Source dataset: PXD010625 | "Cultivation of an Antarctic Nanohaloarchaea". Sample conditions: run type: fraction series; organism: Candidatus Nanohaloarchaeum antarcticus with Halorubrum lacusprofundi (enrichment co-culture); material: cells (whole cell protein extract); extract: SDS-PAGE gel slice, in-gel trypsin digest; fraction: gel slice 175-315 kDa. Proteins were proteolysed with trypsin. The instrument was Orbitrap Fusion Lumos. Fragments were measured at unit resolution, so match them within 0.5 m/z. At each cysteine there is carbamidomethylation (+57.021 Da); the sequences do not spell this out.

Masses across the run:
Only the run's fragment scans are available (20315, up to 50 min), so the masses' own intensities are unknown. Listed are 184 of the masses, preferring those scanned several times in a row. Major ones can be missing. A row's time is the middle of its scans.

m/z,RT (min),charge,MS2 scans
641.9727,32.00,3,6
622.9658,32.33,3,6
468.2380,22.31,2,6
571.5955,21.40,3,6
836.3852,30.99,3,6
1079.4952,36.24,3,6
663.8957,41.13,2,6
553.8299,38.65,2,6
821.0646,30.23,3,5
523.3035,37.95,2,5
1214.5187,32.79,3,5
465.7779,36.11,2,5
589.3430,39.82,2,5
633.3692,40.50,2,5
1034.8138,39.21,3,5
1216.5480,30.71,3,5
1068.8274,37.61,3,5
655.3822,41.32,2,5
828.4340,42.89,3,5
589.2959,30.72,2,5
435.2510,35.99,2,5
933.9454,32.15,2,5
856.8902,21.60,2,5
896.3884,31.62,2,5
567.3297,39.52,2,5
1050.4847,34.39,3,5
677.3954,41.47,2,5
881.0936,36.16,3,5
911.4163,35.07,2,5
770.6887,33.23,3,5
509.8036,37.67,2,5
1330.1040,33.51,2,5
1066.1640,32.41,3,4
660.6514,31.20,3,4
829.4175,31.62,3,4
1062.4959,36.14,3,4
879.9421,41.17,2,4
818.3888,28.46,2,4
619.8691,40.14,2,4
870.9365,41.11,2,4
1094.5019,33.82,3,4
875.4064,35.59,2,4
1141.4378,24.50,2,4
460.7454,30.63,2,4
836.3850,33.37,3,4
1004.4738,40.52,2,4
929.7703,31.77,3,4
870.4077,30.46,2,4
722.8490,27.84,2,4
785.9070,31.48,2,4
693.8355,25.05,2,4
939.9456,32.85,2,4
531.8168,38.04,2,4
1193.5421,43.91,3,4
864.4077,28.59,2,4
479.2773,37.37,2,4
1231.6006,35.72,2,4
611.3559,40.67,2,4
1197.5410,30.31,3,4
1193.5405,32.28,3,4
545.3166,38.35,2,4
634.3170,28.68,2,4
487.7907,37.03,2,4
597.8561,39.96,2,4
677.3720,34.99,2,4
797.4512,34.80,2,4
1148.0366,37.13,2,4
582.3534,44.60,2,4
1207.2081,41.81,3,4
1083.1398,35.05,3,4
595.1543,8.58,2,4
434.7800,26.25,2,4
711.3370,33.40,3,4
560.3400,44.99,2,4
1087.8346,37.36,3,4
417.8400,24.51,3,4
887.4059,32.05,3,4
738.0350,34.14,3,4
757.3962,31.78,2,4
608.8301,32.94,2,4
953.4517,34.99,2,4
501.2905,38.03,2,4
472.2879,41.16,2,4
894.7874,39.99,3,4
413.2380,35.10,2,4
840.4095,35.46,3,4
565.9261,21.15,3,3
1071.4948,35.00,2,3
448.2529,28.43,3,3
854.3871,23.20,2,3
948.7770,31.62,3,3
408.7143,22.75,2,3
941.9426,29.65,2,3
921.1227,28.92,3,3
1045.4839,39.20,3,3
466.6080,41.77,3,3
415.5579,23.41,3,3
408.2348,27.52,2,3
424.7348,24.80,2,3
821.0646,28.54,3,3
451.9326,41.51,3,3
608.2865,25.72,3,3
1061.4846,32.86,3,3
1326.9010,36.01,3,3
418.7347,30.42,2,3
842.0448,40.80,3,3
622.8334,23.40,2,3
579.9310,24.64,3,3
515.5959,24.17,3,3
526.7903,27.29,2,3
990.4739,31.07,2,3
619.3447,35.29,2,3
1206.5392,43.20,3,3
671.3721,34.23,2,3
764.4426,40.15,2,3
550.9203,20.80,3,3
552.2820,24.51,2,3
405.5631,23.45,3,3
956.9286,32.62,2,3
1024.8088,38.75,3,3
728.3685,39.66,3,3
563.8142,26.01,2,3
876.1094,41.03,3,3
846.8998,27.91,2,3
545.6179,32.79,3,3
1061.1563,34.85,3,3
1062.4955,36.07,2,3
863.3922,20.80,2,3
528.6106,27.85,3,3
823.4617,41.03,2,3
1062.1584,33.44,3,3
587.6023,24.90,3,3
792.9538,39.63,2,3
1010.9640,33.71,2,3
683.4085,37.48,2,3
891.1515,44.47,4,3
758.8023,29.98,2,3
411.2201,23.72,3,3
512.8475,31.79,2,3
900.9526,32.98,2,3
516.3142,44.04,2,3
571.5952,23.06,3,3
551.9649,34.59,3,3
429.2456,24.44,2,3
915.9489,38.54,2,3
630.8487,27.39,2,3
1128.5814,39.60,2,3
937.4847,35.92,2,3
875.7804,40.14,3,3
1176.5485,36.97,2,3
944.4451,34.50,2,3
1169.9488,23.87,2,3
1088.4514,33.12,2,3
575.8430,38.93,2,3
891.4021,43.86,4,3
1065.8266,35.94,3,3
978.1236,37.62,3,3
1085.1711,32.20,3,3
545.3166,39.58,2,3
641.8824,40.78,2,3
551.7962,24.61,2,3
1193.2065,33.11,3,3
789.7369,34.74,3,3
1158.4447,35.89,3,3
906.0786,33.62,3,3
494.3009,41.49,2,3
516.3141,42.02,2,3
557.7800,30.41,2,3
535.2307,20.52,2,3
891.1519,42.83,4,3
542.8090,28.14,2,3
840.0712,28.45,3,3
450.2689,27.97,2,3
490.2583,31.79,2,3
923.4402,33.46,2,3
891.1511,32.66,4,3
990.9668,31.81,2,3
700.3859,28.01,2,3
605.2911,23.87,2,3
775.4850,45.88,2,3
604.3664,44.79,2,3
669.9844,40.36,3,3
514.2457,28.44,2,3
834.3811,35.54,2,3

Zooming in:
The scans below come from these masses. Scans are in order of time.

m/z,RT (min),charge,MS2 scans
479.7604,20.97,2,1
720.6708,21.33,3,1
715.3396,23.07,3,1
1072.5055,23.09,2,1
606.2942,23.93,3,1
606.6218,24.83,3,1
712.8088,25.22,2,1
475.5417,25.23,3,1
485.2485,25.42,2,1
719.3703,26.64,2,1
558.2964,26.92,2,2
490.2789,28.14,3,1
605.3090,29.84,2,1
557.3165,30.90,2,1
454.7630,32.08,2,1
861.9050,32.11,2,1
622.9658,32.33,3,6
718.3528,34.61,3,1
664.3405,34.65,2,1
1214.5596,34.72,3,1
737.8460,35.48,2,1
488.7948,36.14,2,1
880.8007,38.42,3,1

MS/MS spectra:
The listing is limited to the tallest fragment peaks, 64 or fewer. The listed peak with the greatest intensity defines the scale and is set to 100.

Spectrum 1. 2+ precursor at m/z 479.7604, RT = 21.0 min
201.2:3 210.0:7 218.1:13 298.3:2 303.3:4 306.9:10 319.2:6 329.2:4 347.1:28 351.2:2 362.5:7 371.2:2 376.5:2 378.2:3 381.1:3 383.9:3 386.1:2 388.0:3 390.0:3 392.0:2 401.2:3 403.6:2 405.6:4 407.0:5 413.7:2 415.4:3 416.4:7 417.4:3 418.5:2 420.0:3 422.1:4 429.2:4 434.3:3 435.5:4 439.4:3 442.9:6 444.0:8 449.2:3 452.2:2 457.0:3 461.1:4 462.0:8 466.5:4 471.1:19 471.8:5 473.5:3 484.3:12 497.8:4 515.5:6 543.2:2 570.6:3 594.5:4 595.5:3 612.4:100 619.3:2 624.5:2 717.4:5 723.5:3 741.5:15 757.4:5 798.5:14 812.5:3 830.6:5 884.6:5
Rank 1: CGEPVIRK
Assignment confidence: 0.99
Peak identities:
201.2 3 ?
210.0 7 ?
218.1 13 b2
298.3 2 ?
303.3 4 y2
306.9 10 y5²⁺
319.2 6 a3
329.2 4 b3-H2O
347.1 28 b3
351.2 2 ?
362.5 7 ?
371.2 2 ?
376.5 2 ?
378.2 3 ?
381.1 3 ?
383.9 3 ?
386.1 2 ?
388.0 3 ?
390.0 3 ?
392.0 2 ?
401.2 3 ?
403.6 2 ?
405.6 4 ?
407.0 5 ?
413.7 2 ?
415.4 3 ?
416.4 7 y3
417.4 3 ?
418.5 2 ?
420.0 3 ?
422.1 4 ?
429.2 4 ?
434.3 3 ?
435.5 4 ?
439.4 3 ?
442.9 6 ?
444.0 8 ?
449.2 3 ?
452.2 2 ?
457.0 3 ?
461.1 4 ?
462.0 8 ?
466.5 4 ?
471.1 19 precursor-H2O²⁺
471.8 5 ?
473.5 3 ?
484.3 12 ?
497.8 4 ?
515.5 6 y4
543.2 2 b5
570.6 3 ?
594.5 4 ?
595.5 3 ?
612.4 100 y5
619.3 2 ?
624.5 2 ?
717.4 5 ?
723.5 3 y6-H2O
741.5 15 y6
757.4 5 ?
798.5 14 y7
812.5 3 b7
830.6 5 ?
884.6 5 ?

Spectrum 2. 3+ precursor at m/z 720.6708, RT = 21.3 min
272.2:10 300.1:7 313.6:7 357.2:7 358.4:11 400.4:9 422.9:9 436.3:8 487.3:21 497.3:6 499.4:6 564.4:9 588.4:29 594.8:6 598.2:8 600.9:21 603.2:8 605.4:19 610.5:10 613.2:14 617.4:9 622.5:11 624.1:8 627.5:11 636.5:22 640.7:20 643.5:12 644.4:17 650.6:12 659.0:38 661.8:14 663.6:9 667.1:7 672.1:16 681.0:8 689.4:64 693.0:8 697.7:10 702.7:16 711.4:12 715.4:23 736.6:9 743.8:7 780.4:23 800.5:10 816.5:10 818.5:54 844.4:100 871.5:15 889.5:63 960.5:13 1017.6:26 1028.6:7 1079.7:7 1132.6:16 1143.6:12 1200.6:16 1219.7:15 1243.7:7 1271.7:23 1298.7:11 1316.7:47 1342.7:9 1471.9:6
Rank 1: ARPATM(+15.99)AEPSDGAAETTSQPR
Assignment confidence: 0.99
Peak identities:
272.2 10 y2
300.1 7 ?
313.6 7 ?
357.2 7 ?
358.4 11 b7²⁺
400.4 9 y3
422.9 9 b8²⁺
436.3 8 ?
487.3 21 y4
497.3 6 b5
499.4 6 ?
564.4 9 ?
588.4 29 y5
594.8 6 ?
598.2 8 ?
600.9 21 b12²⁺
603.2 8 ?
605.4 19 ?
610.5 10 y12²⁺
613.2 14 ?
617.4 9 ?
622.5 11 ?
624.1 8 ?
627.5 11 ?
636.5 22 b13²⁺
640.7 20 ?
643.5 12 ?
644.4 17 b6
650.6 12 ?
659.0 38 y13²⁺
661.8 14 ?
663.6 9 ?
667.1 7 ?
672.1 16 b14²⁺
681.0 8 ?
689.4 64 y6
693.0 8 ?
697.7 10 ?
702.7 16 ?
711.4 12 ?
715.4 23 b7
736.6 9 b15²⁺
743.8 7 ?
780.4 23 ?
800.5 10 y7-H2O
816.5 10 a8
818.5 54 y7
844.4 100 b8
871.5 15 y8-H2O
889.5 63 y8
960.5 13 y9
1017.6 26 y10
1028.6 7 b10
1079.7 7 ?
1132.6 16 y11
1143.6 12 b11
1200.6 16 b12
1219.7 15 y12
1243.7 7 a13
1271.7 23 b13
1298.7 11 ?
1316.7 47 y13
1342.7 9 b14
1471.9 6 b15

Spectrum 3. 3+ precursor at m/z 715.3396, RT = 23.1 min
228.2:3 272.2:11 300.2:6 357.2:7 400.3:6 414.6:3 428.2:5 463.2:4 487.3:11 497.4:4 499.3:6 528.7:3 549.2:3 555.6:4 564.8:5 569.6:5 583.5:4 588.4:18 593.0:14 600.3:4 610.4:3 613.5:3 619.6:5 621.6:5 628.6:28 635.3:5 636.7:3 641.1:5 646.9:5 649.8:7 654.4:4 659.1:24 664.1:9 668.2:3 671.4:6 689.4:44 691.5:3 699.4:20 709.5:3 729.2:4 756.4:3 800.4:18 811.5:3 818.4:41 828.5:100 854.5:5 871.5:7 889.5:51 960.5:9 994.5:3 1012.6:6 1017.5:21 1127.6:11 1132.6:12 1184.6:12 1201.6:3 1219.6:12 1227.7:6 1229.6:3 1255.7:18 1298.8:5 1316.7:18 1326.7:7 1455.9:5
Relative to scan 2, this peptide measures about 15.99 Da lighter. Recurring here: that scan's y7, y8, y9, y10, y11, y12, y13 and y13²⁺. Moved by the same mass: scan 2's b7 to 699.4, b8 to 828.5, b10 to 1012.6, b11 to 1127.6, b12 to 1184.6.
Rank 1: ARPATMAEPSDGAAETTSQPR
Assignment confidence: 0.98
Peak identities:
228.2 3 b2
272.2 11 y2
300.2 6 ?
357.2 7 ?
400.3 6 y3
414.6 3 ?
428.2 5 ?
463.2 4 ?
487.3 11 y4
497.4 4 b5
499.3 6 ?
528.7 3 ?
549.2 3 ?
555.6 4 ?
564.8 5 ?
569.6 5 ?
583.5 4 ?
588.4 18 y5
593.0 14 b12²⁺
600.3 4 ?
610.4 3 ?
613.5 3 ?
619.6 5 ?
621.6 5 ?
628.6 28 b13²⁺
635.3 5 ?
636.7 3 ?
641.1 5 ?
646.9 5 ?
649.8 7 ?
654.4 4 ?
659.1 24 y13²⁺
664.1 9 b14²⁺
668.2 3 ?
671.4 6 ?
689.4 44 y6
691.5 3 ?
699.4 20 b7
709.5 3 ?
729.2 4 ?
756.4 3 ?
800.4 18 y7-H2O or a8
811.5 3 b8-NH3
818.4 41 y7
828.5 100 b8
854.5 5 ?
871.5 7 y8-H2O
889.5 51 y8
960.5 9 y9
994.5 3 b10-H2O
1012.6 6 b10
1017.5 21 y10
1127.6 11 b11
1132.6 12 y11
1184.6 12 b12
1201.6 3 y12-H2O
1219.6 12 y12
1227.7 6 ?
1229.6 3 ?
1255.7 18 b13
1298.8 5 ?
1316.7 18 y13
1326.7 7 b14
1455.9 5 ?

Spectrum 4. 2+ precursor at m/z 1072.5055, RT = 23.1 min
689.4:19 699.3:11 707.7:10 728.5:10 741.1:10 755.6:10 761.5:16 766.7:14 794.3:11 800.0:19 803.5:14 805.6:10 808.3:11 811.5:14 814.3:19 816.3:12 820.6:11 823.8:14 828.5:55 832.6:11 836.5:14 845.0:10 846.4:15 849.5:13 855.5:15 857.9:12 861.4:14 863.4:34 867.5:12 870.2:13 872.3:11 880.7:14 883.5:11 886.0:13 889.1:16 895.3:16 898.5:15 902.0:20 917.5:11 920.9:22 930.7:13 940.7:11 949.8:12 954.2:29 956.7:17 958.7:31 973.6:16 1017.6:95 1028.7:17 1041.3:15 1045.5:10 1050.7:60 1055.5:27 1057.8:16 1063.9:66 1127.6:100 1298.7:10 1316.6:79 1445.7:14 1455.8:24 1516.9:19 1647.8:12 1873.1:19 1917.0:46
Same neutral mass as scan 3, at another charge and at about the same time. The peaks in common include that scan's b7, b8, b11, y6, y10 and y13.
Rank 1: ARPATMAEPSDGAAETTSQPR
Assignment confidence: 0.90
Peak identities:
689.4 19 y6
699.3 11 b7
707.7 10 ?
728.5 10 ?
741.1 10 ?
755.6 10 ?
761.5 16 ?
766.7 14 ?
794.3 11 ?
800.0 19 ?
803.5 14 ?
805.6 10 ?
808.3 11 ?
811.5 14 b8-NH3
814.3 19 ?
816.3 12 ?
820.6 11 ?
823.8 14 ?
828.5 55 b8
832.6 11 ?
836.5 14 ?
845.0 10 ?
846.4 15 ?
849.5 13 ?
855.5 15 ?
857.9 12 ?
861.4 14 ?
863.4 34 ?
867.5 12 ?
870.2 13 ?
872.3 11 ?
880.7 14 ?
883.5 11 ?
886.0 13 ?
889.1 16 ?
895.3 16 ?
898.5 15 ?
902.0 20 ?
917.5 11 ?
920.9 22 ?
930.7 13 ?
940.7 11 ?
949.8 12 ?
954.2 29 ?
956.7 17 ?
958.7 31 ?
973.6 16 ?
1017.6 95 y10
1028.7 17 ?
1041.3 15 ?
1045.5 10 ?
1050.7 60 ?
1055.5 27 ?
1057.8 16 ?
1063.9 66 precursor-H2O²⁺
1127.6 100 b11
1298.7 10 y13-H2O or a14
1316.6 79 y13
1445.7 14 y14
1455.8 24 b15
1516.9 19 y15
1647.8 12 y16
1873.1 19 b19
1917.0 46 y19

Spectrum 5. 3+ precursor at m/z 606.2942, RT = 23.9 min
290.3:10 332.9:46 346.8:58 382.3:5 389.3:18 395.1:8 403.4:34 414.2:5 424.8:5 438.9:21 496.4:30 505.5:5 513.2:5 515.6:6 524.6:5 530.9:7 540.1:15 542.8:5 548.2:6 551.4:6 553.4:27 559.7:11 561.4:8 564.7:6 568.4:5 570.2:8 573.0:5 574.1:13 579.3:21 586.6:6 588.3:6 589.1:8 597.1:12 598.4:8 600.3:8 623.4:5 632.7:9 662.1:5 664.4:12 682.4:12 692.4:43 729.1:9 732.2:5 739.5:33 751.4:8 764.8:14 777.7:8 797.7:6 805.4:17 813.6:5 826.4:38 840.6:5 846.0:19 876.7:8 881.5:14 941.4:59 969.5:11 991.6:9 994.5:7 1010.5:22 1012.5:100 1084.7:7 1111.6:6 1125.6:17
Rank 1: HRNGNIIADSGEGYASR
Assignment confidence: 0.99
Peak identities:
290.3 10 b5²⁺
332.9 46 ?
346.8 58 b6²⁺
382.3 5 ?
389.3 18 ?
395.1 8 ?
403.4 34 b7²⁺
414.2 5 ?
424.8 5 ?
438.9 21 b8²⁺
496.4 30 b9²⁺ or y4
505.5 5 ?
513.2 5 ?
515.6 6 ?
524.6 5 ?
530.9 7 ?
540.1 15 b10²⁺
542.8 5 ?
548.2 6 ?
551.4 6 ?
553.4 27 y5
559.7 11 ?
561.4 8 ?
564.7 6 ?
568.4 5 b11²⁺
570.2 8 ?
573.0 5 ?
574.1 13 ?
579.3 21 b5
586.6 6 ?
588.3 6 ?
589.1 8 ?
597.1 12 ?
598.4 8 ?
600.3 8 ?
623.4 5 ?
632.7 9 b12²⁺
662.1 5 ?
664.4 12 a6 or y6-H2O
682.4 12 y6
692.4 43 b6
729.1 9 ?
732.2 5 ?
739.5 33 y7
751.4 8 ?
764.8 14 ?
777.7 8 ?
797.7 6 ?
805.4 17 b7
813.6 5 ?
826.4 38 y8
840.6 5 y16²⁺
846.0 19 ?
876.7 8 b8
881.5 14 ?
941.4 59 y9
969.5 11 ?
991.6 9 b9
994.5 7 ?
1010.5 22 ?
1012.5 100 y10
1084.7 7 ?
1111.6 6 ?
1125.6 17 y11

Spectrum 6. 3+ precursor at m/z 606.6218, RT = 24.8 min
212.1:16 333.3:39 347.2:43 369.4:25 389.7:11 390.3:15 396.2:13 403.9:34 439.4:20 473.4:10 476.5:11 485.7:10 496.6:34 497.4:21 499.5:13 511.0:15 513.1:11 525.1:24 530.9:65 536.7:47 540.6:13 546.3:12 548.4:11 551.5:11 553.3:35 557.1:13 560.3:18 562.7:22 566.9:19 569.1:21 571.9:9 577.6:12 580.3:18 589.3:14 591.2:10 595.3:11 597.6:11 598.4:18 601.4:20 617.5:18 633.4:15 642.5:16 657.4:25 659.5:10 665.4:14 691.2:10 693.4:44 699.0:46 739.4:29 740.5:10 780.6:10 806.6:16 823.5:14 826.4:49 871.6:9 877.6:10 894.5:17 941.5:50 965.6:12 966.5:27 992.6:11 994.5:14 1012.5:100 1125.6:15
Against scan 5, the neutral mass is about 0.98 Da heavier. The peaks in common include that scan's b6²⁺, b10²⁺, y5, y7, y8, y9, y10 and y11.
Rank 1: HRN(+0.98)GNIIADSGEGYASR
Assignment confidence: 0.80
Competing matches: HRNGN(+0.98)IIADSGEGYASR (0.15)
The site of the modification is ambiguous.
Peak identities for the first candidate:
212.1 16 ?
333.3 39 y3
347.2 43 b6²⁺
369.4 25 ?
389.7 11 ?
390.3 15 ?
396.2 13 ?
403.9 34 b7²⁺
439.4 20 b8²⁺
473.4 10 ?
476.5 11 ?
485.7 10 ?
496.6 34 ?
497.4 21 ?
499.5 13 ?
511.0 15 ?
513.1 11 ?
525.1 24 ?
530.9 65 ?
536.7 47 ?
540.6 13 b10²⁺
546.3 12 ?
548.4 11 ?
551.5 11 ?
553.3 35 y5
557.1 13 ?
560.3 18 ?
562.7 22 ?
566.9 19 ?
569.1 21 b11²⁺
571.9 9 ?
577.6 12 ?
580.3 18 b5
589.3 14 ?
591.2 10 ?
595.3 11 ?
597.6 11 ?
598.4 18 ?
601.4 20 ?
617.5 18 ?
633.4 15 b12²⁺
642.5 16 ?
657.4 25 ?
659.5 10 ?
665.4 14 y6-NH3 or a6
691.2 10 ?
693.4 44 b6
699.0 46 ?
739.4 29 y7
740.5 10 y7 13C
780.6 10 ?
806.6 16 b7
823.5 14 ?
826.4 49 y8
871.6 9 ?
877.6 10 b8
894.5 17 ?
941.5 50 y9
965.6 12 ?
966.5 27 ?
992.6 11 b9
994.5 14 y10-H2O
1012.5 100 y10
1125.6 15 y11

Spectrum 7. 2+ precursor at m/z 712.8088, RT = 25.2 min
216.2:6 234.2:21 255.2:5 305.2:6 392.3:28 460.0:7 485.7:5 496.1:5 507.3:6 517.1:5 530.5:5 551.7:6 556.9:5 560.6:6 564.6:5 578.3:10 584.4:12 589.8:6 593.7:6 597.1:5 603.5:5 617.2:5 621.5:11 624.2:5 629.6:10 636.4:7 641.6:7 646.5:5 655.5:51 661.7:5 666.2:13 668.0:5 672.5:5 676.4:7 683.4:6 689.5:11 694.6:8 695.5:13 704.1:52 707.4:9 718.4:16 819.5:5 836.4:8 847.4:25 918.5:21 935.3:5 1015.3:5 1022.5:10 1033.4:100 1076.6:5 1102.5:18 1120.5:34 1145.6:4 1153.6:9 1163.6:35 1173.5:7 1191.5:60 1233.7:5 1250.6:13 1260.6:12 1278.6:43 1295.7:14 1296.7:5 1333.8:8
Rank 1: DRMWEEADSASK
Assignment confidence: 0.99
Peak identities:
216.2 6 y2-H2O
234.2 21 y2
255.2 5 b2-NH3
305.2 6 y3
392.3 28 y4
460.0 7 ?
485.7 5 ?
496.1 5 ?
507.3 6 y5
517.1 5 ?
530.5 5 ?
551.7 6 ?
556.9 5 ?
560.6 6 ?
564.6 5 ?
578.3 10 y6
584.4 12 ?
589.8 6 ?
593.7 6 ?
597.1 5 ?
603.5 5 ?
617.2 5 ?
621.5 11 ?
624.2 5 ?
629.6 10 ?
636.4 7 ?
641.6 7 ?
646.5 5 ?
655.5 51 y11²⁺
661.7 5 ?
666.2 13 ?
668.0 5 ?
672.5 5 ?
676.4 7 ?
683.4 6 ?
689.5 11 y7-H2O
694.6 8 ?
695.5 13 ?
704.1 52 precursor-H2O²⁺
707.4 9 y7
718.4 16 b5
819.5 5 ?
836.4 8 y8
847.4 25 b6
918.5 21 b7
935.3 5 ?
1015.3 5 ?
1022.5 10 y9
1033.4 100 b8
1076.6 5 ?
1102.5 18 b9-H2O
1120.5 34 b9
1145.6 4 ?
1153.6 9 y10
1163.6 35 a10
1173.5 7 b10-H2O
1191.5 60 b10
1233.7 5 ?
1250.6 13 a11
1260.6 12 b11-H2O
1278.6 43 b11
1295.7 14 ?
1296.7 5 ?
1333.8 8 ?

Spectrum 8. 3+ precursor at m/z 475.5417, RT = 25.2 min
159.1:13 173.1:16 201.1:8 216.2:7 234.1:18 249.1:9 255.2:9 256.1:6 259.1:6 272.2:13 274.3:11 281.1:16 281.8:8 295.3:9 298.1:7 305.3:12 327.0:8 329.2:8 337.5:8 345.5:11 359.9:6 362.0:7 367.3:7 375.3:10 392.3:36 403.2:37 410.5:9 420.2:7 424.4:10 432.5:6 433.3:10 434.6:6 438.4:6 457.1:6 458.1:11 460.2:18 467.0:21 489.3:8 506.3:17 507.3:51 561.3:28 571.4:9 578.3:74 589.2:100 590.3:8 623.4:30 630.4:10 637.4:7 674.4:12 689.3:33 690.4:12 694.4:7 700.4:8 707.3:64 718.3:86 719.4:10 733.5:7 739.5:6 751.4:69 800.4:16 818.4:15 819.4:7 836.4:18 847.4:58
The same neutral mass as scan 7, in a different charge state and at about the same time. Shared peaks include that scan's b6, y2, y3, y4, y5, y6, y7 and y8.
Rank 1: DRMWEEADSASK
Assignment confidence: 0.99
Peak identities:
159.1 13 imm(W)
173.1 16 ?
201.1 8 ?
216.2 7 y2-H2O
234.1 18 y2
249.1 9 ?
255.2 9 ?
256.1 6 ?
259.1 6 ?
272.2 13 b2
274.3 11 ?
281.1 16 ?
281.8 8 ?
295.3 9 b4²⁺
298.1 7 ?
305.3 12 y3
327.0 8 ?
329.2 8 ?
337.5 8 ?
345.5 11 ?
359.9 6 ?
362.0 7 ?
367.3 7 ?
375.3 10 a3 or y4-NH3
392.3 36 y4
403.2 37 b3
410.5 9 ?
420.2 7 ?
424.4 10 b6²⁺
432.5 6 ?
433.3 10 ?
434.6 6 ?
438.4 6 ?
457.1 6 ?
458.1 11 ?
460.2 18 ?
467.0 21 ?
489.3 8 y5-H2O
506.3 17 ?
507.3 51 y5
561.3 28 ?
571.4 9 ?
578.3 74 y6
589.2 100 b4
590.3 8 b4 13C
623.4 30 ?
630.4 10 ?
637.4 7 ?
674.4 12 ?
689.3 33 ?
690.4 12 ?
694.4 7 ?
700.4 8 b5-H2O
707.3 64 y7
718.3 86 b5
719.4 10 b5 13C
733.5 7 ?
739.5 6 ?
751.4 69 ?
800.4 16 ?
818.4 15 y8-H2O
819.4 7 ?
836.4 18 y8
847.4 58 b6

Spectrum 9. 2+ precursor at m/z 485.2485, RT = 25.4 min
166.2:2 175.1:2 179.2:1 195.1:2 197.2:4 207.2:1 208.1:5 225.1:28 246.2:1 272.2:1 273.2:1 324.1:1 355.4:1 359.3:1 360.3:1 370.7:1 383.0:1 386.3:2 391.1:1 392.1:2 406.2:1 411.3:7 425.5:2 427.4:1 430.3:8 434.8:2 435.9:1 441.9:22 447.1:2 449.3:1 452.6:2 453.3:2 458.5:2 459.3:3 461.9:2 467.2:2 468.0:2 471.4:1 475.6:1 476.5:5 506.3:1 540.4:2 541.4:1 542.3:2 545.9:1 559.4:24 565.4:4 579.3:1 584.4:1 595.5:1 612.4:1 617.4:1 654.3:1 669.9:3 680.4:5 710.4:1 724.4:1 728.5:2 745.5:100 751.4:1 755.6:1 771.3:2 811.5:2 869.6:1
Rank 1: SHWEALAR
Assignment confidence: 0.99
Peak identities:
166.2 2 ?
175.1 2 y1
179.2 1 ?
195.1 2 ?
197.2 4 a2
207.2 1 ?
208.1 5 b2-NH3
225.1 28 b2
246.2 1 ?
272.2 1 ?
273.2 1 ?
324.1 1 ?
355.4 1 ?
359.3 1 ?
360.3 1 ?
370.7 1 ?
383.0 1 ?
386.3 2 ?
391.1 1 ?
392.1 2 ?
406.2 1 ?
411.3 7 b3
425.5 2 ?
427.4 1 ?
430.3 8 y4
434.8 2 ?
435.9 1 ?
441.9 22 y7²⁺
447.1 2 ?
449.3 1 ?
452.6 2 ?
453.3 2 ?
458.5 2 ?
459.3 3 ?
461.9 2 ?
467.2 2 ?
468.0 2 ?
471.4 1 ?
475.6 1 ?
476.5 5 precursor-H2O²⁺
506.3 1 ?
540.4 2 b4
541.4 1 ?
542.3 2 ?
545.9 1 ?
559.4 24 y5
565.4 4 ?
579.3 1 ?
584.4 1 ?
595.5 1 ?
612.4 1 ?
617.4 1 ?
654.3 1 ?
669.9 3 ?
680.4 5 ?
710.4 1 ?
724.4 1 ?
728.5 2 y6-NH3
745.5 100 y6
751.4 1 ?
755.6 1 ?
771.3 2 ?
811.5 2 ?
869.6 1 ?

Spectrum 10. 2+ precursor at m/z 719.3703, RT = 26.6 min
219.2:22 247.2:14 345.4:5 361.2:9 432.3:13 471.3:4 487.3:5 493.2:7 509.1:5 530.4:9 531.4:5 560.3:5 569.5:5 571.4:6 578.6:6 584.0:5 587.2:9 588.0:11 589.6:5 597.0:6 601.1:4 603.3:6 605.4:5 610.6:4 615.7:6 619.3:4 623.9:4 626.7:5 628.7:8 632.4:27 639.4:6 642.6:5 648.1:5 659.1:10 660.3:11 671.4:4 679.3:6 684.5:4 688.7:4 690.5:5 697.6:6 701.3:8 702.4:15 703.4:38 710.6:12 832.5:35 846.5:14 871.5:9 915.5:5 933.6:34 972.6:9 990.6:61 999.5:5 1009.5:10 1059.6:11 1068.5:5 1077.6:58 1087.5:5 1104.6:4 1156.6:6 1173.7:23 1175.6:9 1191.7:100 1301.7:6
Rank 1: FVNSGTEATVSAVR
Assignment confidence: 0.99
Peak identities:
219.2 22 a2
247.2 14 b2
345.4 5 y3
361.2 9 b3
432.3 13 y4
471.3 4 ?
487.3 5 b5-H2O
493.2 7 ?
509.1 5 ?
530.4 9 y11-H2O²⁺
531.4 5 y5
560.3 5 ?
569.5 5 ?
571.4 6 ?
578.6 6 ?
584.0 5 ?
587.2 9 ?
588.0 11 ?
589.6 5 ?
597.0 6 ?
601.1 4 ?
603.3 6 ?
605.4 5 ?
610.6 4 ?
615.7 6 ?
619.3 4 ?
623.9 4 ?
626.7 5 ?
628.7 8 ?
632.4 27 y6
639.4 6 ?
642.6 5 ?
648.1 5 ?
659.1 10 ?
660.3 11 ?
671.4 4 ?
679.3 6 ?
684.5 4 ?
688.7 4 ?
690.5 5 ?
697.6 6 ?
701.3 8 ?
702.4 15 ?
703.4 38 y7
710.6 12 precursor-H2O²⁺
832.5 35 y8
846.5 14 ?
871.5 9 ?
915.5 5 y9-H2O
933.6 34 y9
972.6 9 y10-H2O
990.6 61 y10
999.5 5 ?
1009.5 10 ?
1059.6 11 y11-H2O
1068.5 5 ?
1077.6 58 y11
1087.5 5 ?
1104.6 4 ?
1156.6 6 ?
1173.7 23 y12-H2O
1175.6 9 ?
1191.7 100 y12
1301.7 6 ?

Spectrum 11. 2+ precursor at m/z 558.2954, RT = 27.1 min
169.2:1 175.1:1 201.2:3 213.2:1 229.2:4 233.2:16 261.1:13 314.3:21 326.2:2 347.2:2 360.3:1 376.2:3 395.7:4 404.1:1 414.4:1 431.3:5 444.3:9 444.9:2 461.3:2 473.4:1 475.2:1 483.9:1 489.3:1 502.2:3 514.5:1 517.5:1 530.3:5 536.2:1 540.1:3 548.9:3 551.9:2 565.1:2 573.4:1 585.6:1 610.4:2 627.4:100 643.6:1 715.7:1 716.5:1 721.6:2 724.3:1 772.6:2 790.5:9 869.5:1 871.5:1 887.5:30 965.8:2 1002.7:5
Rank 1: IDPYPVAANR
Assignment confidence: 0.99
Peak identities:
169.2 1 ?
175.1 1 ?
201.2 3 a2
213.2 1 ?
229.2 4 b2
233.2 16 ?
261.1 13 ?
314.3 21 y6²⁺
326.2 2 b3
347.2 2 ?
360.3 1 ?
376.2 3 ?
395.7 4 y7²⁺
404.1 1 ?
414.4 1 ?
431.3 5 y4
444.3 9 y8²⁺
444.9 2 ?
461.3 2 a4
473.4 1 ?
475.2 1 ?
483.9 1 ?
489.3 1 ?
502.2 3 ?
514.5 1 ?
517.5 1 ?
530.3 5 y5
536.2 1 ?
540.1 3 ?
548.9 3 ?
551.9 2 ?
565.1 2 ?
573.4 1 ?
585.6 1 ?
610.4 2 y6-NH3
627.4 100 y6
643.6 1 ?
715.7 1 ?
716.5 1 ?
721.6 2 ?
724.3 1 ?
772.6 2 ?
790.5 9 y7
869.5 1 ?
871.5 1 ?
887.5 30 y8
965.8 2 ?
1002.7 5 y9

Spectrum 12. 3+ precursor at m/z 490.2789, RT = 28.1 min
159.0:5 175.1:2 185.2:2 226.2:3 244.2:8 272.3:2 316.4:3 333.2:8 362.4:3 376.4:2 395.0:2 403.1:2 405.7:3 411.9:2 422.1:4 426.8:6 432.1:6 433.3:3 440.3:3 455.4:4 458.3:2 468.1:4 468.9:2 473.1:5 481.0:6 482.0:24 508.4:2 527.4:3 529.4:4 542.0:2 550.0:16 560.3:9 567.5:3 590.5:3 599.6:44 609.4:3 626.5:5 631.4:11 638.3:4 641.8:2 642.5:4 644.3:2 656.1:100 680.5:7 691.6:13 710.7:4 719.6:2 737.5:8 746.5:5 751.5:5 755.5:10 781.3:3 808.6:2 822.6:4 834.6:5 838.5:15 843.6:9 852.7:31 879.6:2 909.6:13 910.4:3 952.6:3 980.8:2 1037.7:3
Rank 1: SALVRVPDAAGVSAR
Assignment confidence: 0.99
Peak identities:
159.0 5 ?
175.1 2 y1
185.2 2 ?
226.2 3 ?
244.2 8 a3
272.3 2 b3
316.4 3 y7²⁺
333.2 8 y3
362.4 3 b7²⁺
376.4 2 ?
395.0 2 ?
403.1 2 ?
405.7 3 ?
411.9 2 ?
422.1 4 ?
426.8 6 ?
432.1 6 ?
433.3 3 ?
440.3 3 ?
455.4 4 ?
458.3 2 ?
468.1 4 ?
468.9 2 ?
473.1 5 ?
481.0 6 ?
482.0 24 b10-H2O²⁺
508.4 2 ?
527.4 3 b5
529.4 4 ?
542.0 2 ?
550.0 16 y11²⁺
560.3 9 y6
567.5 3 ?
590.5 3 ?
599.6 44 y12²⁺
609.4 3 ?
626.5 5 b6
631.4 11 y7
638.3 4 ?
641.8 2 ?
642.5 4 ?
644.3 2 ?
656.1 100 y13²⁺
680.5 7 ?
691.6 13 y14²⁺
710.7 4 ?
719.6 2 ?
737.5 8 ?
746.5 5 y8
751.5 5 ?
755.5 10 ?
781.3 3 ?
808.6 2 ?
822.6 4 ?
834.6 5 ?
838.5 15 b8
843.6 9 y9
852.7 31 ?
879.6 2 ?
909.6 13 b9
910.4 3 b9 13C
952.6 3 ?
980.8 2 ?
1037.7 3 b11

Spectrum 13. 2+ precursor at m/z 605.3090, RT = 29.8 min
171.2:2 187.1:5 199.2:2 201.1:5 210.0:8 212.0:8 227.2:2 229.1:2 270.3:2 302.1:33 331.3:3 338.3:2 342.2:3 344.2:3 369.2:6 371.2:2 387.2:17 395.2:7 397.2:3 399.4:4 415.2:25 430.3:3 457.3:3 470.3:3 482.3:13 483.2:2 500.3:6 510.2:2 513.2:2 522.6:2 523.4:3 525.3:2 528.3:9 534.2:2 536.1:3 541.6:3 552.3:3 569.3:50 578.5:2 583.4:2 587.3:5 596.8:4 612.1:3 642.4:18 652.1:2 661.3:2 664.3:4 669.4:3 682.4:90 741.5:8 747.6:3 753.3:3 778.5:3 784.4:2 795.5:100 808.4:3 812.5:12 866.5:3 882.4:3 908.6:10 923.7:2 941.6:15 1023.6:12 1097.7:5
Rank 1: ADDIIISSGYR
Assignment confidence: 0.99
Peak identities:
171.2 2 ?
187.1 5 b2
199.2 2 ?
201.1 5 ?
210.0 8 ?
212.0 8 ?
227.2 2 ?
229.1 2 ?
270.3 2 ?
302.1 33 b3
331.3 3 ?
338.3 2 y2
342.2 3 ?
344.2 3 ?
369.2 6 ?
371.2 2 ?
387.2 17 a4
395.2 7 y3
397.2 3 b4-H2O
399.4 4 ?
415.2 25 b4
430.3 3 ?
457.3 3 ?
470.3 3 ?
482.3 13 y4
483.2 2 y4 13C
500.3 6 a5
510.2 2 ?
513.2 2 ?
522.6 2 ?
523.4 3 ?
525.3 2 ?
528.3 9 b5
534.2 2 ?
536.1 3 ?
541.6 3 ?
552.3 3 y5-NH3
569.3 50 y5
578.5 2 ?
583.4 2 ?
587.3 5 ?
596.8 4 ?
612.1 3 ?
642.4 18 ?
652.1 2 ?
661.3 2 ?
664.3 4 y6-H2O
669.4 3 ?
682.4 90 y6
741.5 8 ?
747.6 3 ?
753.3 3 ?
778.5 3 y7-NH3
784.4 2 ?
795.5 100 y7
808.4 3 ?
812.5 12 ?
866.5 3 ?
882.4 3 ?
908.6 10 y8
923.7 2 ?
941.6 15 ?
1023.6 12 y9
1097.7 5 ?

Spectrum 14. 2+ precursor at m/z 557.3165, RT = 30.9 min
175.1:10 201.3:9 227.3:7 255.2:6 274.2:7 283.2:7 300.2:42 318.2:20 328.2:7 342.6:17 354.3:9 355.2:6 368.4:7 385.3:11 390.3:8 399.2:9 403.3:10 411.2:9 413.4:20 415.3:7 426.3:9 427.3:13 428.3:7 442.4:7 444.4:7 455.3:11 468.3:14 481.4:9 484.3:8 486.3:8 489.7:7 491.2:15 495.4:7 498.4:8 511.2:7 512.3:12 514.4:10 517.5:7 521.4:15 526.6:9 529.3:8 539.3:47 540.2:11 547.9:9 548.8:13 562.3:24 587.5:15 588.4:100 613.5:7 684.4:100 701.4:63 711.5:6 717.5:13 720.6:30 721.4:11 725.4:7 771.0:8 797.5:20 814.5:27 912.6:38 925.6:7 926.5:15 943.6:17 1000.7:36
Rank 1: LGELLGQEVR
Assignment confidence: 0.99
Peak identities:
175.1 10 y1
201.3 9 ?
227.3 7 ?
255.2 6 ?
274.2 7 y2
283.2 7 b3-NH3
300.2 42 b3
318.2 20 ?
328.2 7 ?
342.6 17 ?
354.3 9 ?
355.2 6 ?
368.4 7 ?
385.3 11 a4 or y3-H2O
390.3 8 ?
399.2 9 ?
403.3 10 y3
411.2 9 ?
413.4 20 b4
415.3 7 ?
426.3 9 ?
427.3 13 ?
428.3 7 ?
442.4 7 ?
444.4 7 ?
455.3 11 ?
468.3 14 ?
481.4 9 ?
484.3 8 ?
486.3 8 ?
489.7 7 ?
491.2 15 ?
495.4 7 ?
498.4 8 a5
511.2 7 ?
512.3 12 ?
514.4 10 y4-NH3
517.5 7 ?
521.4 15 ?
526.6 9 ?
529.3 8 ?
539.3 47 ?
540.2 11 ?
547.9 9 ?
548.8 13 ?
562.3 24 ?
587.5 15 ?
588.4 100 y5
613.5 7 ?
684.4 100 y6-NH3
701.4 63 y6
711.5 6 b7
717.5 13 ?
720.6 30 ?
721.4 11 ?
725.4 7 ?
771.0 8 ?
797.5 20 y7-NH3
814.5 27 y7
912.6 38 ?
925.6 7 y8-H2O
926.5 15 ?
943.6 17 y8
1000.7 36 y9

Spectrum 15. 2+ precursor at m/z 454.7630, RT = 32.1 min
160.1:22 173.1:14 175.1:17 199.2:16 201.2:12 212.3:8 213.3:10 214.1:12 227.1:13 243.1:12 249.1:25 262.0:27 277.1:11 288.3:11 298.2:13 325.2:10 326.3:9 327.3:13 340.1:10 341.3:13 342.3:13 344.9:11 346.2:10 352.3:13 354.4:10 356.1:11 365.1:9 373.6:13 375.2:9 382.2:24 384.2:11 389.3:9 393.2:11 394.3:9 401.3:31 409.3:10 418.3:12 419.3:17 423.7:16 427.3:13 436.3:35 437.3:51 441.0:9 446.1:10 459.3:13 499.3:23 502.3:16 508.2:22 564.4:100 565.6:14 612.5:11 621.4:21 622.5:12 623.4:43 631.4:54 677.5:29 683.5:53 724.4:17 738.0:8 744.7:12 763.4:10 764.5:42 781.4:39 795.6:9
Rank 1: GSSLYLLR
Assignment confidence: 0.99
Peak identities:
160.1 22 ?
173.1 14 ?
175.1 17 y1
199.2 16 ?
201.2 12 ?
212.3 8 ?
213.3 10 ?
214.1 12 b3-H2O
227.1 13 ?
243.1 12 ?
249.1 25 ?
262.0 27 ?
277.1 11 ?
288.3 11 y2
298.2 13 ?
325.2 10 ?
326.3 9 ?
327.3 13 ?
340.1 10 ?
341.3 13 ?
342.3 13 ?
344.9 11 ?
346.2 10 ?
352.3 13 ?
354.4 10 ?
356.1 11 ?
365.1 9 ?
373.6 13 ?
375.2 9 ?
382.2 24 ?
384.2 11 ?
389.3 9 ?
393.2 11 ?
394.3 9 ?
401.3 31 y3
409.3 10 ?
418.3 12 ?
419.3 17 ?
423.7 16 ?
427.3 13 ?
436.3 35 ?
437.3 51 ?
441.0 9 ?
446.1 10 ?
459.3 13 ?
499.3 23 ?
502.3 16 ?
508.2 22 b5
564.4 100 y4
565.6 14 y4 13C
612.5 11 ?
621.4 21 b6
622.5 12 ?
623.4 43 ?
631.4 54 ?
677.5 29 y5
683.5 53 ?
724.4 17 ?
738.0 8 ?
744.7 12 ?
763.4 10 ?
764.5 42 y6
781.4 39 ?
795.6 9 ?

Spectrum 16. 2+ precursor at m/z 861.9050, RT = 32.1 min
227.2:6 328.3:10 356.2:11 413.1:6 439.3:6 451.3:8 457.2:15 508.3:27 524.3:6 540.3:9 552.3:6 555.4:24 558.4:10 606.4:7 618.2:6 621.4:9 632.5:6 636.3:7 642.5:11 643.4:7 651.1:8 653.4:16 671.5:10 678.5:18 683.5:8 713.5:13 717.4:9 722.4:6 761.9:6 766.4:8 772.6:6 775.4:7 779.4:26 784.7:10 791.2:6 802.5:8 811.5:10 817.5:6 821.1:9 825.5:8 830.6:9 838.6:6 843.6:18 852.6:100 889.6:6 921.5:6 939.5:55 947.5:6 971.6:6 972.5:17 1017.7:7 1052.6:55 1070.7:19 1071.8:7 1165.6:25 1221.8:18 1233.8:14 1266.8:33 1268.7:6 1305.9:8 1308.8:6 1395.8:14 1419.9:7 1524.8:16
Rank 1: TPEETLLCTGIGCSGK
Assignment confidence: 0.99
Peak identities:
227.2 6 ?
328.3 10 b3
356.2 11 ?
413.1 6 ?
439.3 6 b4-H2O
451.3 8 y4
457.2 15 b4
508.3 27 y5
524.3 6 ?
540.3 9 b5-H2O
552.3 6 ?
555.4 24 ?
558.4 10 b5
606.4 7 ?
618.2 6 ?
621.4 9 y6
632.5 6 ?
636.3 7 ?
642.5 11 ?
643.4 7 ?
651.1 8 ?
653.4 16 b6-H2O
671.5 10 b6
678.5 18 y7
683.5 8 ?
713.5 13 ?
717.4 9 ?
722.4 6 ?
761.9 6 ?
766.4 8 b7-H2O
772.6 6 ?
775.4 7 ?
779.4 26 y8
784.7 10 b7
791.2 6 ?
802.5 8 y15-H2O²⁺
811.5 10 y15²⁺
817.5 6 ?
821.1 9 ?
825.5 8 ?
830.6 9 ?
838.6 6 ?
843.6 18 ?
852.6 100 precursor-H2O²⁺
889.6 6 ?
921.5 6 y9-H2O
939.5 55 y9
947.5 6 ?
971.6 6 ?
972.5 17 ?
1017.7 7 a9
1052.6 55 y10
1070.7 19 ?
1071.8 7 ?
1165.6 25 y11
1221.8 18 ?
1233.8 14 ?
1266.8 33 y12
1268.7 6 ?
1305.9 8 ?
1308.8 6 ?
1395.8 14 y13
1419.9 7 ?
1524.8 16 y14

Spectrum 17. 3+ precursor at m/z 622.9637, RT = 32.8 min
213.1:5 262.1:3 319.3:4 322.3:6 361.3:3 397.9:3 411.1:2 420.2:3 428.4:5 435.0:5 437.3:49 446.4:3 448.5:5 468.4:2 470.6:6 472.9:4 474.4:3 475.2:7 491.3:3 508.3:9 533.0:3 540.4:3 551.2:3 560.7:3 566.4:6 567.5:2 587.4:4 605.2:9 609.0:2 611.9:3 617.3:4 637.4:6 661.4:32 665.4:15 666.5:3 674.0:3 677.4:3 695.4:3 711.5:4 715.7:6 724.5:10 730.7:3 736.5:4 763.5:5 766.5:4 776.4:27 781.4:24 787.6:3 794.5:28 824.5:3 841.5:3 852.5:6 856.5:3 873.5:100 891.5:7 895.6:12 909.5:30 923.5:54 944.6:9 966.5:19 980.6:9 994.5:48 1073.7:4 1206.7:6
Rank 1: FRDFVEEAPDWNVSR
Assignment confidence: 0.99
Peak identities:
213.1 5 ?
262.1 3 y2
319.3 4 ?
322.3 6 ?
361.3 3 y3
397.9 3 ?
411.1 2 ?
420.2 3 ?
428.4 5 ?
435.0 5 ?
437.3 49 y7²⁺
446.4 3 ?
448.5 5 ?
468.4 2 ?
470.6 6 ?
472.9 4 y8²⁺
474.4 3 ?
475.2 7 ?
491.3 3 ?
508.3 9 ?
533.0 3 ?
540.4 3 ?
551.2 3 ?
560.7 3 ?
566.4 6 b4
567.5 2 b4 13C
587.4 4 ?
605.2 9 ?
609.0 2 ?
611.9 3 ?
617.3 4 ?
637.4 6 a5
661.4 32 y5
665.4 15 b5
666.5 3 b5 13C
674.0 3 ?
677.4 3 ?
695.4 3 ?
711.5 4 ?
715.7 6 ?
724.5 10 ?
730.7 3 ?
736.5 4 ?
763.5 5 ?
766.5 4 ?
776.4 27 y6
781.4 24 ?
787.6 3 ?
794.5 28 b6
824.5 3 ?
841.5 3 ?
852.5 6 ?
856.5 3 y7-NH3
873.5 100 y7
891.5 7 ?
895.6 12 ?
909.5 30 ?
923.5 54 b7
944.6 9 y8
966.5 19 a8
980.6 9 ?
994.5 48 b8
1073.7 4 ?
1206.7 6 b10

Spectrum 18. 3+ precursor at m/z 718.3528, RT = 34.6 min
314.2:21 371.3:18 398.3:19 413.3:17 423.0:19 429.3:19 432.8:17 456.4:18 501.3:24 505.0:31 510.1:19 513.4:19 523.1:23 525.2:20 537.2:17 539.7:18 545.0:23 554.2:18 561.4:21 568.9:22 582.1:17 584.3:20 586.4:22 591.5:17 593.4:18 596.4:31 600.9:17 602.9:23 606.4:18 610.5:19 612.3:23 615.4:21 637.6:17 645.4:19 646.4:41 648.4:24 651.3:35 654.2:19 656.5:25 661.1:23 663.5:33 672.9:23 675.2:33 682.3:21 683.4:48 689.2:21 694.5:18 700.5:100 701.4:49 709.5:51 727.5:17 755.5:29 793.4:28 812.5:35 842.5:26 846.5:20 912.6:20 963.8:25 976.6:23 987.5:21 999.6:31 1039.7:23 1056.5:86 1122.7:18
Rank 1: LANVVVDDDGVGSTCIDYLK
Assignment confidence: 0.60
Peak identities:
314.2 21 ?
371.3 18 ?
398.3 19 b4
413.3 17 ?
423.0 19 ?
429.3 19 ?
432.8 17 ?
456.4 18 ?
501.3 24 ?
505.0 31 ?
510.1 19 ?
513.4 19 ?
523.1 23 ?
525.2 20 ?
537.2 17 ?
539.7 18 ?
545.0 23 ?
554.2 18 ?
561.4 21 ?
568.9 22 ?
582.1 17 ?
584.3 20 ?
586.4 22 ?
591.5 17 ?
593.4 18 ?
596.4 31 b6
600.9 17 ?
602.9 23 ?
606.4 18 ?
610.5 19 ?
612.3 23 ?
615.4 21 ?
637.6 17 ?
645.4 19 ?
646.4 41 ?
648.4 24 ?
651.3 35 y5
654.2 19 ?
656.5 25 ?
661.1 23 ?
663.5 33 ?
672.9 23 ?
675.2 33 ?
682.3 21 ?
683.4 48 ?
689.2 21 ?
694.5 18 b7-NH3
700.5 100 ?
701.4 49 ?
709.5 51 ?
727.5 17 ?
755.5 29 ?
793.4 28 y6-H2O
812.5 35 ?
842.5 26 ?
846.5 20 ?
912.6 20 y7
963.8 25 ?
976.6 23 ?
987.5 21 ?
999.6 31 y8
1039.7 23 ?
1056.5 86 y9
1122.7 18 ?

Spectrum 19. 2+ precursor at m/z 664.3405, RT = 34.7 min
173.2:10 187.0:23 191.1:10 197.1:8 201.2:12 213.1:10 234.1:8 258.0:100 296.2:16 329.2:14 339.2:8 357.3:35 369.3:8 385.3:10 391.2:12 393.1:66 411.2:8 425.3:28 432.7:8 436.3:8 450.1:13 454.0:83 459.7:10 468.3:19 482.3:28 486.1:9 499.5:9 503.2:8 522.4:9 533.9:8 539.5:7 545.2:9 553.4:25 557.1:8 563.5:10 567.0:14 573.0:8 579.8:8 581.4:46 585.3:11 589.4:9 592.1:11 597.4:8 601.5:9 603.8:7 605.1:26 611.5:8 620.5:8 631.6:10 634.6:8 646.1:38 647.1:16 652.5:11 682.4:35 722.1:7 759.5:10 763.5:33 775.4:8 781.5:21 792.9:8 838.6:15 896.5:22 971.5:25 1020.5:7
Rank 1: DAAVPVVEGVTVDG
Assignment confidence: 0.99
Peak identities:
173.2 10 ?
187.0 23 b2
191.1 10 y2
197.1 8 ?
201.2 12 ?
213.1 10 ?
234.1 8 ?
258.0 100 b3
296.2 16 ?
329.2 14 a4
339.2 8 b4-H2O
357.3 35 b4
369.3 8 ?
385.3 10 ?
391.2 12 y4
393.1 66 ?
411.2 8 ?
425.3 28 ?
432.7 8 ?
436.3 8 b5-H2O
450.1 13 ?
454.0 83 ?
459.7 10 ?
468.3 19 ?
482.3 28 ?
486.1 9 ?
499.5 9 ?
503.2 8 ?
522.4 9 ?
533.9 8 ?
539.5 7 ?
545.2 9 ?
553.4 25 b6
557.1 8 ?
563.5 10 ?
567.0 14 ?
573.0 8 ?
579.8 8 ?
581.4 46 ?
585.3 11 ?
589.4 9 ?
592.1 11 ?
597.4 8 ?
601.5 9 ?
603.8 7 ?
605.1 26 ?
611.5 8 ?
620.5 8 ?
631.6 10 ?
634.6 8 ?
646.1 38 ?
647.1 16 ?
652.5 11 b7
682.4 35 ?
722.1 7 ?
759.5 10 ?
763.5 33 b8-H2O
775.4 8 y8
781.5 21 b8
792.9 8 ?
838.6 15 b9
896.5 22 ?
971.5 25 y10
1020.5 7 b11-H2O

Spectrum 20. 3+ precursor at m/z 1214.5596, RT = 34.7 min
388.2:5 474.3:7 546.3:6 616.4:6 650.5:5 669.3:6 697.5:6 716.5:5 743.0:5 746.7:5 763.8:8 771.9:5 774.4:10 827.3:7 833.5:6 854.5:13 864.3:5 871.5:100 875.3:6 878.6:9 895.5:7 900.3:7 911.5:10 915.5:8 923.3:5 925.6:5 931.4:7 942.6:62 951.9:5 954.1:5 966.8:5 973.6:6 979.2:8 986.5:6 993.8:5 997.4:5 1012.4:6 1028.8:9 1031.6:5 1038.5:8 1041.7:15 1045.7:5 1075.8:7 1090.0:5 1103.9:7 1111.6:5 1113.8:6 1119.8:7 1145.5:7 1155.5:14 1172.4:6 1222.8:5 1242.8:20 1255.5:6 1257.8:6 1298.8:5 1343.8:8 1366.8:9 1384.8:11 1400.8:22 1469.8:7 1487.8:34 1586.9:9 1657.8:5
Rank 1: EFEFDQDPYNVTNAEGQAVSGTSNVAPGTEVNVR
Assignment confidence: 0.90
Peak identities:
388.2 5 ?
474.3 7 ?
546.3 6 ?
616.4 6 y5
650.5 5 ?
669.3 6 ?
697.5 6 ?
716.5 5 ?
743.0 5 ?
746.7 5 ?
763.8 8 ?
771.9 5 ?
774.4 10 y7
827.3 7 ?
833.5 6 ?
854.5 13 y8-NH3
864.3 5 ?
871.5 100 y8
875.3 6 ?
878.6 9 ?
895.5 7 ?
900.3 7 ?
911.5 10 b7
915.5 8 ?
923.3 5 ?
925.6 5 y9-NH3
931.4 7 ?
942.6 62 y9
951.9 5 ?
954.1 5 ?
966.8 5 ?
973.6 6 ?
979.2 8 ?
986.5 6 y20²⁺
993.8 5 ?
997.4 5 ?
1012.4 6 ?
1028.8 9 b18²⁺
1031.6 5 ?
1038.5 8 ?
1041.7 15 y10
1045.7 5 ?
1075.8 7 ?
1090.0 5 ?
1103.9 7 ?
1111.6 5 ?
1113.8 6 ?
1119.8 7 ?
1145.5 7 ?
1155.5 14 y11
1172.4 6 ?
1222.8 5 ?
1242.8 20 y12
1255.5 6 ?
1257.8 6 ?
1298.8 5 ?
1343.8 8 y13
1366.8 9 ?
1384.8 11 b11
1400.8 22 y14
1469.8 7 y15-H2O
1487.8 34 y15
1586.9 9 y16
1657.8 5 y17

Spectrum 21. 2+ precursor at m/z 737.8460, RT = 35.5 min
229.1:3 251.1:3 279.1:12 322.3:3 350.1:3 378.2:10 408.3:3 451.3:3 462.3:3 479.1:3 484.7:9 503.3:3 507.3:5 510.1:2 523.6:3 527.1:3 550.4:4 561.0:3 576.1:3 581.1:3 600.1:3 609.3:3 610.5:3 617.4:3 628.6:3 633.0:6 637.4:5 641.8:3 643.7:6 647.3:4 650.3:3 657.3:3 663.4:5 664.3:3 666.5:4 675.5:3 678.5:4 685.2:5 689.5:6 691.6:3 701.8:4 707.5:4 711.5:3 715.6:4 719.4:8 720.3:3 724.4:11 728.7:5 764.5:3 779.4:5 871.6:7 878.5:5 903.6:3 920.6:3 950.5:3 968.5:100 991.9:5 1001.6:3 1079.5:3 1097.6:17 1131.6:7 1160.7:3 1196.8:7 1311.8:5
Rank 1: YDVEPFSSVEFR
Assignment confidence: 0.99
Peak identities:
229.1 3 ?
251.1 3 a2
279.1 12 b2
322.3 3 y2
350.1 3 a3
378.2 10 b3
408.3 3 ?
451.3 3 y3
462.3 3 ?
479.1 3 ?
484.7 9 y8²⁺
503.3 3 ?
507.3 5 b4
510.1 2 ?
523.6 3 ?
527.1 3 ?
550.4 4 y4
561.0 3 ?
576.1 3 ?
581.1 3 ?
600.1 3 ?
609.3 3 ?
610.5 3 ?
617.4 3 ?
628.6 3 ?
633.0 6 ?
637.4 5 y5
641.8 3 ?
643.7 6 ?
647.3 4 ?
650.3 3 ?
657.3 3 ?
663.4 5 ?
664.3 3 ?
666.5 4 ?
675.5 3 ?
678.5 4 ?
685.2 5 ?
689.5 6 ?
691.6 3 ?
701.8 4 ?
707.5 4 ?
711.5 3 ?
715.6 4 ?
719.4 8 ?
720.3 3 ?
724.4 11 y6
728.7 5 ?
764.5 3 ?
779.4 5 ?
871.6 7 y7
878.5 5 ?
903.6 3 ?
920.6 3 ?
950.5 3 y8-H2O
968.5 100 y8
991.9 5 ?
1001.6 3 ?
1079.5 3 y9-H2O
1097.6 17 y9
1131.6 7 ?
1160.7 3 ?
1196.8 7 ?
1311.8 5 y11

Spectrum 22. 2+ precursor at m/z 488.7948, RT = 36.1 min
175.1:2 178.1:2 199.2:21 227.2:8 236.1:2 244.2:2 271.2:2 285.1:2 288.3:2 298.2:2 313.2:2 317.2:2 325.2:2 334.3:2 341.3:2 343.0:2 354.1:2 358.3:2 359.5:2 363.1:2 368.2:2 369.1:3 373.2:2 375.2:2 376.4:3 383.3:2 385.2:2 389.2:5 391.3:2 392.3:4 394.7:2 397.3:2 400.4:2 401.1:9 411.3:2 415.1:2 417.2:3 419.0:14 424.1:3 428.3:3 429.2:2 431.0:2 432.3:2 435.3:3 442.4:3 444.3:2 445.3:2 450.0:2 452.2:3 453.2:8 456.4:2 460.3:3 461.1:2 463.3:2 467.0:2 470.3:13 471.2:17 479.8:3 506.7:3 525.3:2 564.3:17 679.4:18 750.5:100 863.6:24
Rank 1: LLADYLLR
Assignment confidence: 0.99
Peak identities:
175.1 2 y1
178.1 2 ?
199.2 21 a2
227.2 8 b2
236.1 2 ?
244.2 2 ?
271.2 2 ?
285.1 2 ?
288.3 2 ?
298.2 2 ?
313.2 2 ?
317.2 2 ?
325.2 2 ?
334.3 2 ?
341.3 2 ?
343.0 2 ?
354.1 2 ?
358.3 2 ?
359.5 2 ?
363.1 2 ?
368.2 2 ?
369.1 3 ?
373.2 2 ?
375.2 2 ?
376.4 3 ?
383.3 2 ?
385.2 2 a4
389.2 5 ?
391.3 2 ?
392.3 4 ?
394.7 2 ?
397.3 2 ?
400.4 2 ?
401.1 9 ?
411.3 2 ?
415.1 2 ?
417.2 3 ?
419.0 14 ?
424.1 3 ?
428.3 3 ?
429.2 2 ?
431.0 2 ?
432.3 2 ?
435.3 3 ?
442.4 3 ?
444.3 2 ?
445.3 2 ?
450.0 2 ?
452.2 3 ?
453.2 8 ?
456.4 2 ?
460.3 3 ?
461.1 2 ?
463.3 2 ?
467.0 2 ?
470.3 13 ?
471.2 17 ?
479.8 3 precursor-H2O²⁺
506.7 3 ?
525.3 2 ?
564.3 17 y4
679.4 18 y5
750.5 100 y6
863.6 24 y7

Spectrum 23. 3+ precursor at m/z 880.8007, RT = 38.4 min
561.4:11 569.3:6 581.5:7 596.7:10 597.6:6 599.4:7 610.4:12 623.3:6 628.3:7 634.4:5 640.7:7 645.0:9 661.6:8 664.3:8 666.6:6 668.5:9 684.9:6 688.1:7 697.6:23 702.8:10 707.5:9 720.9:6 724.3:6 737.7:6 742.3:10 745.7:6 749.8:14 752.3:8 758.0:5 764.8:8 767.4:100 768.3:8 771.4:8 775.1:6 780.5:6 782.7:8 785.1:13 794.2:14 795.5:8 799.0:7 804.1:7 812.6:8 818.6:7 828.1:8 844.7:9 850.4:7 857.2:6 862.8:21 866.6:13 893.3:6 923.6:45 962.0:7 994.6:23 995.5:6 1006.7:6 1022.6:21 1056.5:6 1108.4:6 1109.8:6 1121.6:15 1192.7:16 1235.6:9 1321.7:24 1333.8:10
Rank 1: IVPGASSSSYGVEVAELAGVPAPVVER
Assignment confidence: 0.90
Peak identities:
561.4 11 ?
569.3 6 ?
581.5 7 y5-H2O
596.7 10 ?
597.6 6 ?
599.4 7 y5
610.4 12 ?
623.3 6 ?
628.3 7 ?
634.4 5 ?
640.7 7 ?
645.0 9 ?
661.6 8 ?
664.3 8 ?
666.6 6 ?
668.5 9 ?
684.9 6 ?
688.1 7 ?
697.6 23 ?
702.8 10 b15²⁺
707.5 9 ?
720.9 6 ?
724.3 6 ?
737.7 6 ?
742.3 10 ?
745.7 6 ?
749.8 14 ?
752.3 8 ?
758.0 5 ?
764.8 8 ?
767.4 100 y7 or b16²⁺
768.3 8 ?
771.4 8 ?
775.1 6 ?
780.5 6 ?
782.7 8 ?
785.1 13 ?
794.2 14 ?
795.5 8 ?
799.0 7 ?
804.1 7 ?
812.6 8 ?
818.6 7 ?
828.1 8 ?
844.7 9 ?
850.4 7 ?
857.2 6 ?
862.8 21 ?
866.6 13 y8
893.3 6 ?
923.6 45 y9
962.0 7 ?
994.6 23 y10
995.5 6 y10 13C
1006.7 6 ?
1022.6 21 ?
1056.5 6 ?
1108.4 6 ?
1109.8 6 ?
1121.6 15 ?
1192.7 16 ?
1235.6 9 ?
1321.7 24 ?
1333.8 10 b14

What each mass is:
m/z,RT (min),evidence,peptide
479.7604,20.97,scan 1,CGEPVIRK
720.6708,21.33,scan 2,ARPATM(+15.99)AEPSDGAAETTSQPR
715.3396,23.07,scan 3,ARPATMAEPSDGAAETTSQPR
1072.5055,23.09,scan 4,ARPATMAEPSDGAAETTSQPR
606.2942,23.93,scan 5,HRNGNIIADSGEGYASR
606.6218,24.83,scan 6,HRN(+0.98)GNIIADSGEGYASR (site uncertain)
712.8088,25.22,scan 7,DRMWEEADSASK
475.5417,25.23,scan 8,DRMWEEADSASK
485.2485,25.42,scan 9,SHWEALAR
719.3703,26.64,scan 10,FVNSGTEATVSAVR
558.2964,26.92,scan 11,IDPYPVAANR
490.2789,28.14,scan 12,SALVRVPDAAGVSAR
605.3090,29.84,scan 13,ADDIIISSGYR
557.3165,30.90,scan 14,LGELLGQEVR
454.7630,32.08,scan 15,GSSLYLLR
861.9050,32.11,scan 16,TPEETLLCTGIGCSGK
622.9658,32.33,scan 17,FRDFVEEAPDWNVSR
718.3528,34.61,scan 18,LANVVVDDDGVGSTCIDYLK (uncertain)
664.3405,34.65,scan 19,DAAVPVVEGVTVDG
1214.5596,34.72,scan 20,EFEFDQDPYNVTNAEGQAVSGTSNVAPGTEVNVR
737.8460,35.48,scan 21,YDVEPFSSVEFR
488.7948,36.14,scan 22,LLADYLLR
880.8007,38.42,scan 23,IVPGASSSSYGVEVAELAGVPAPVVER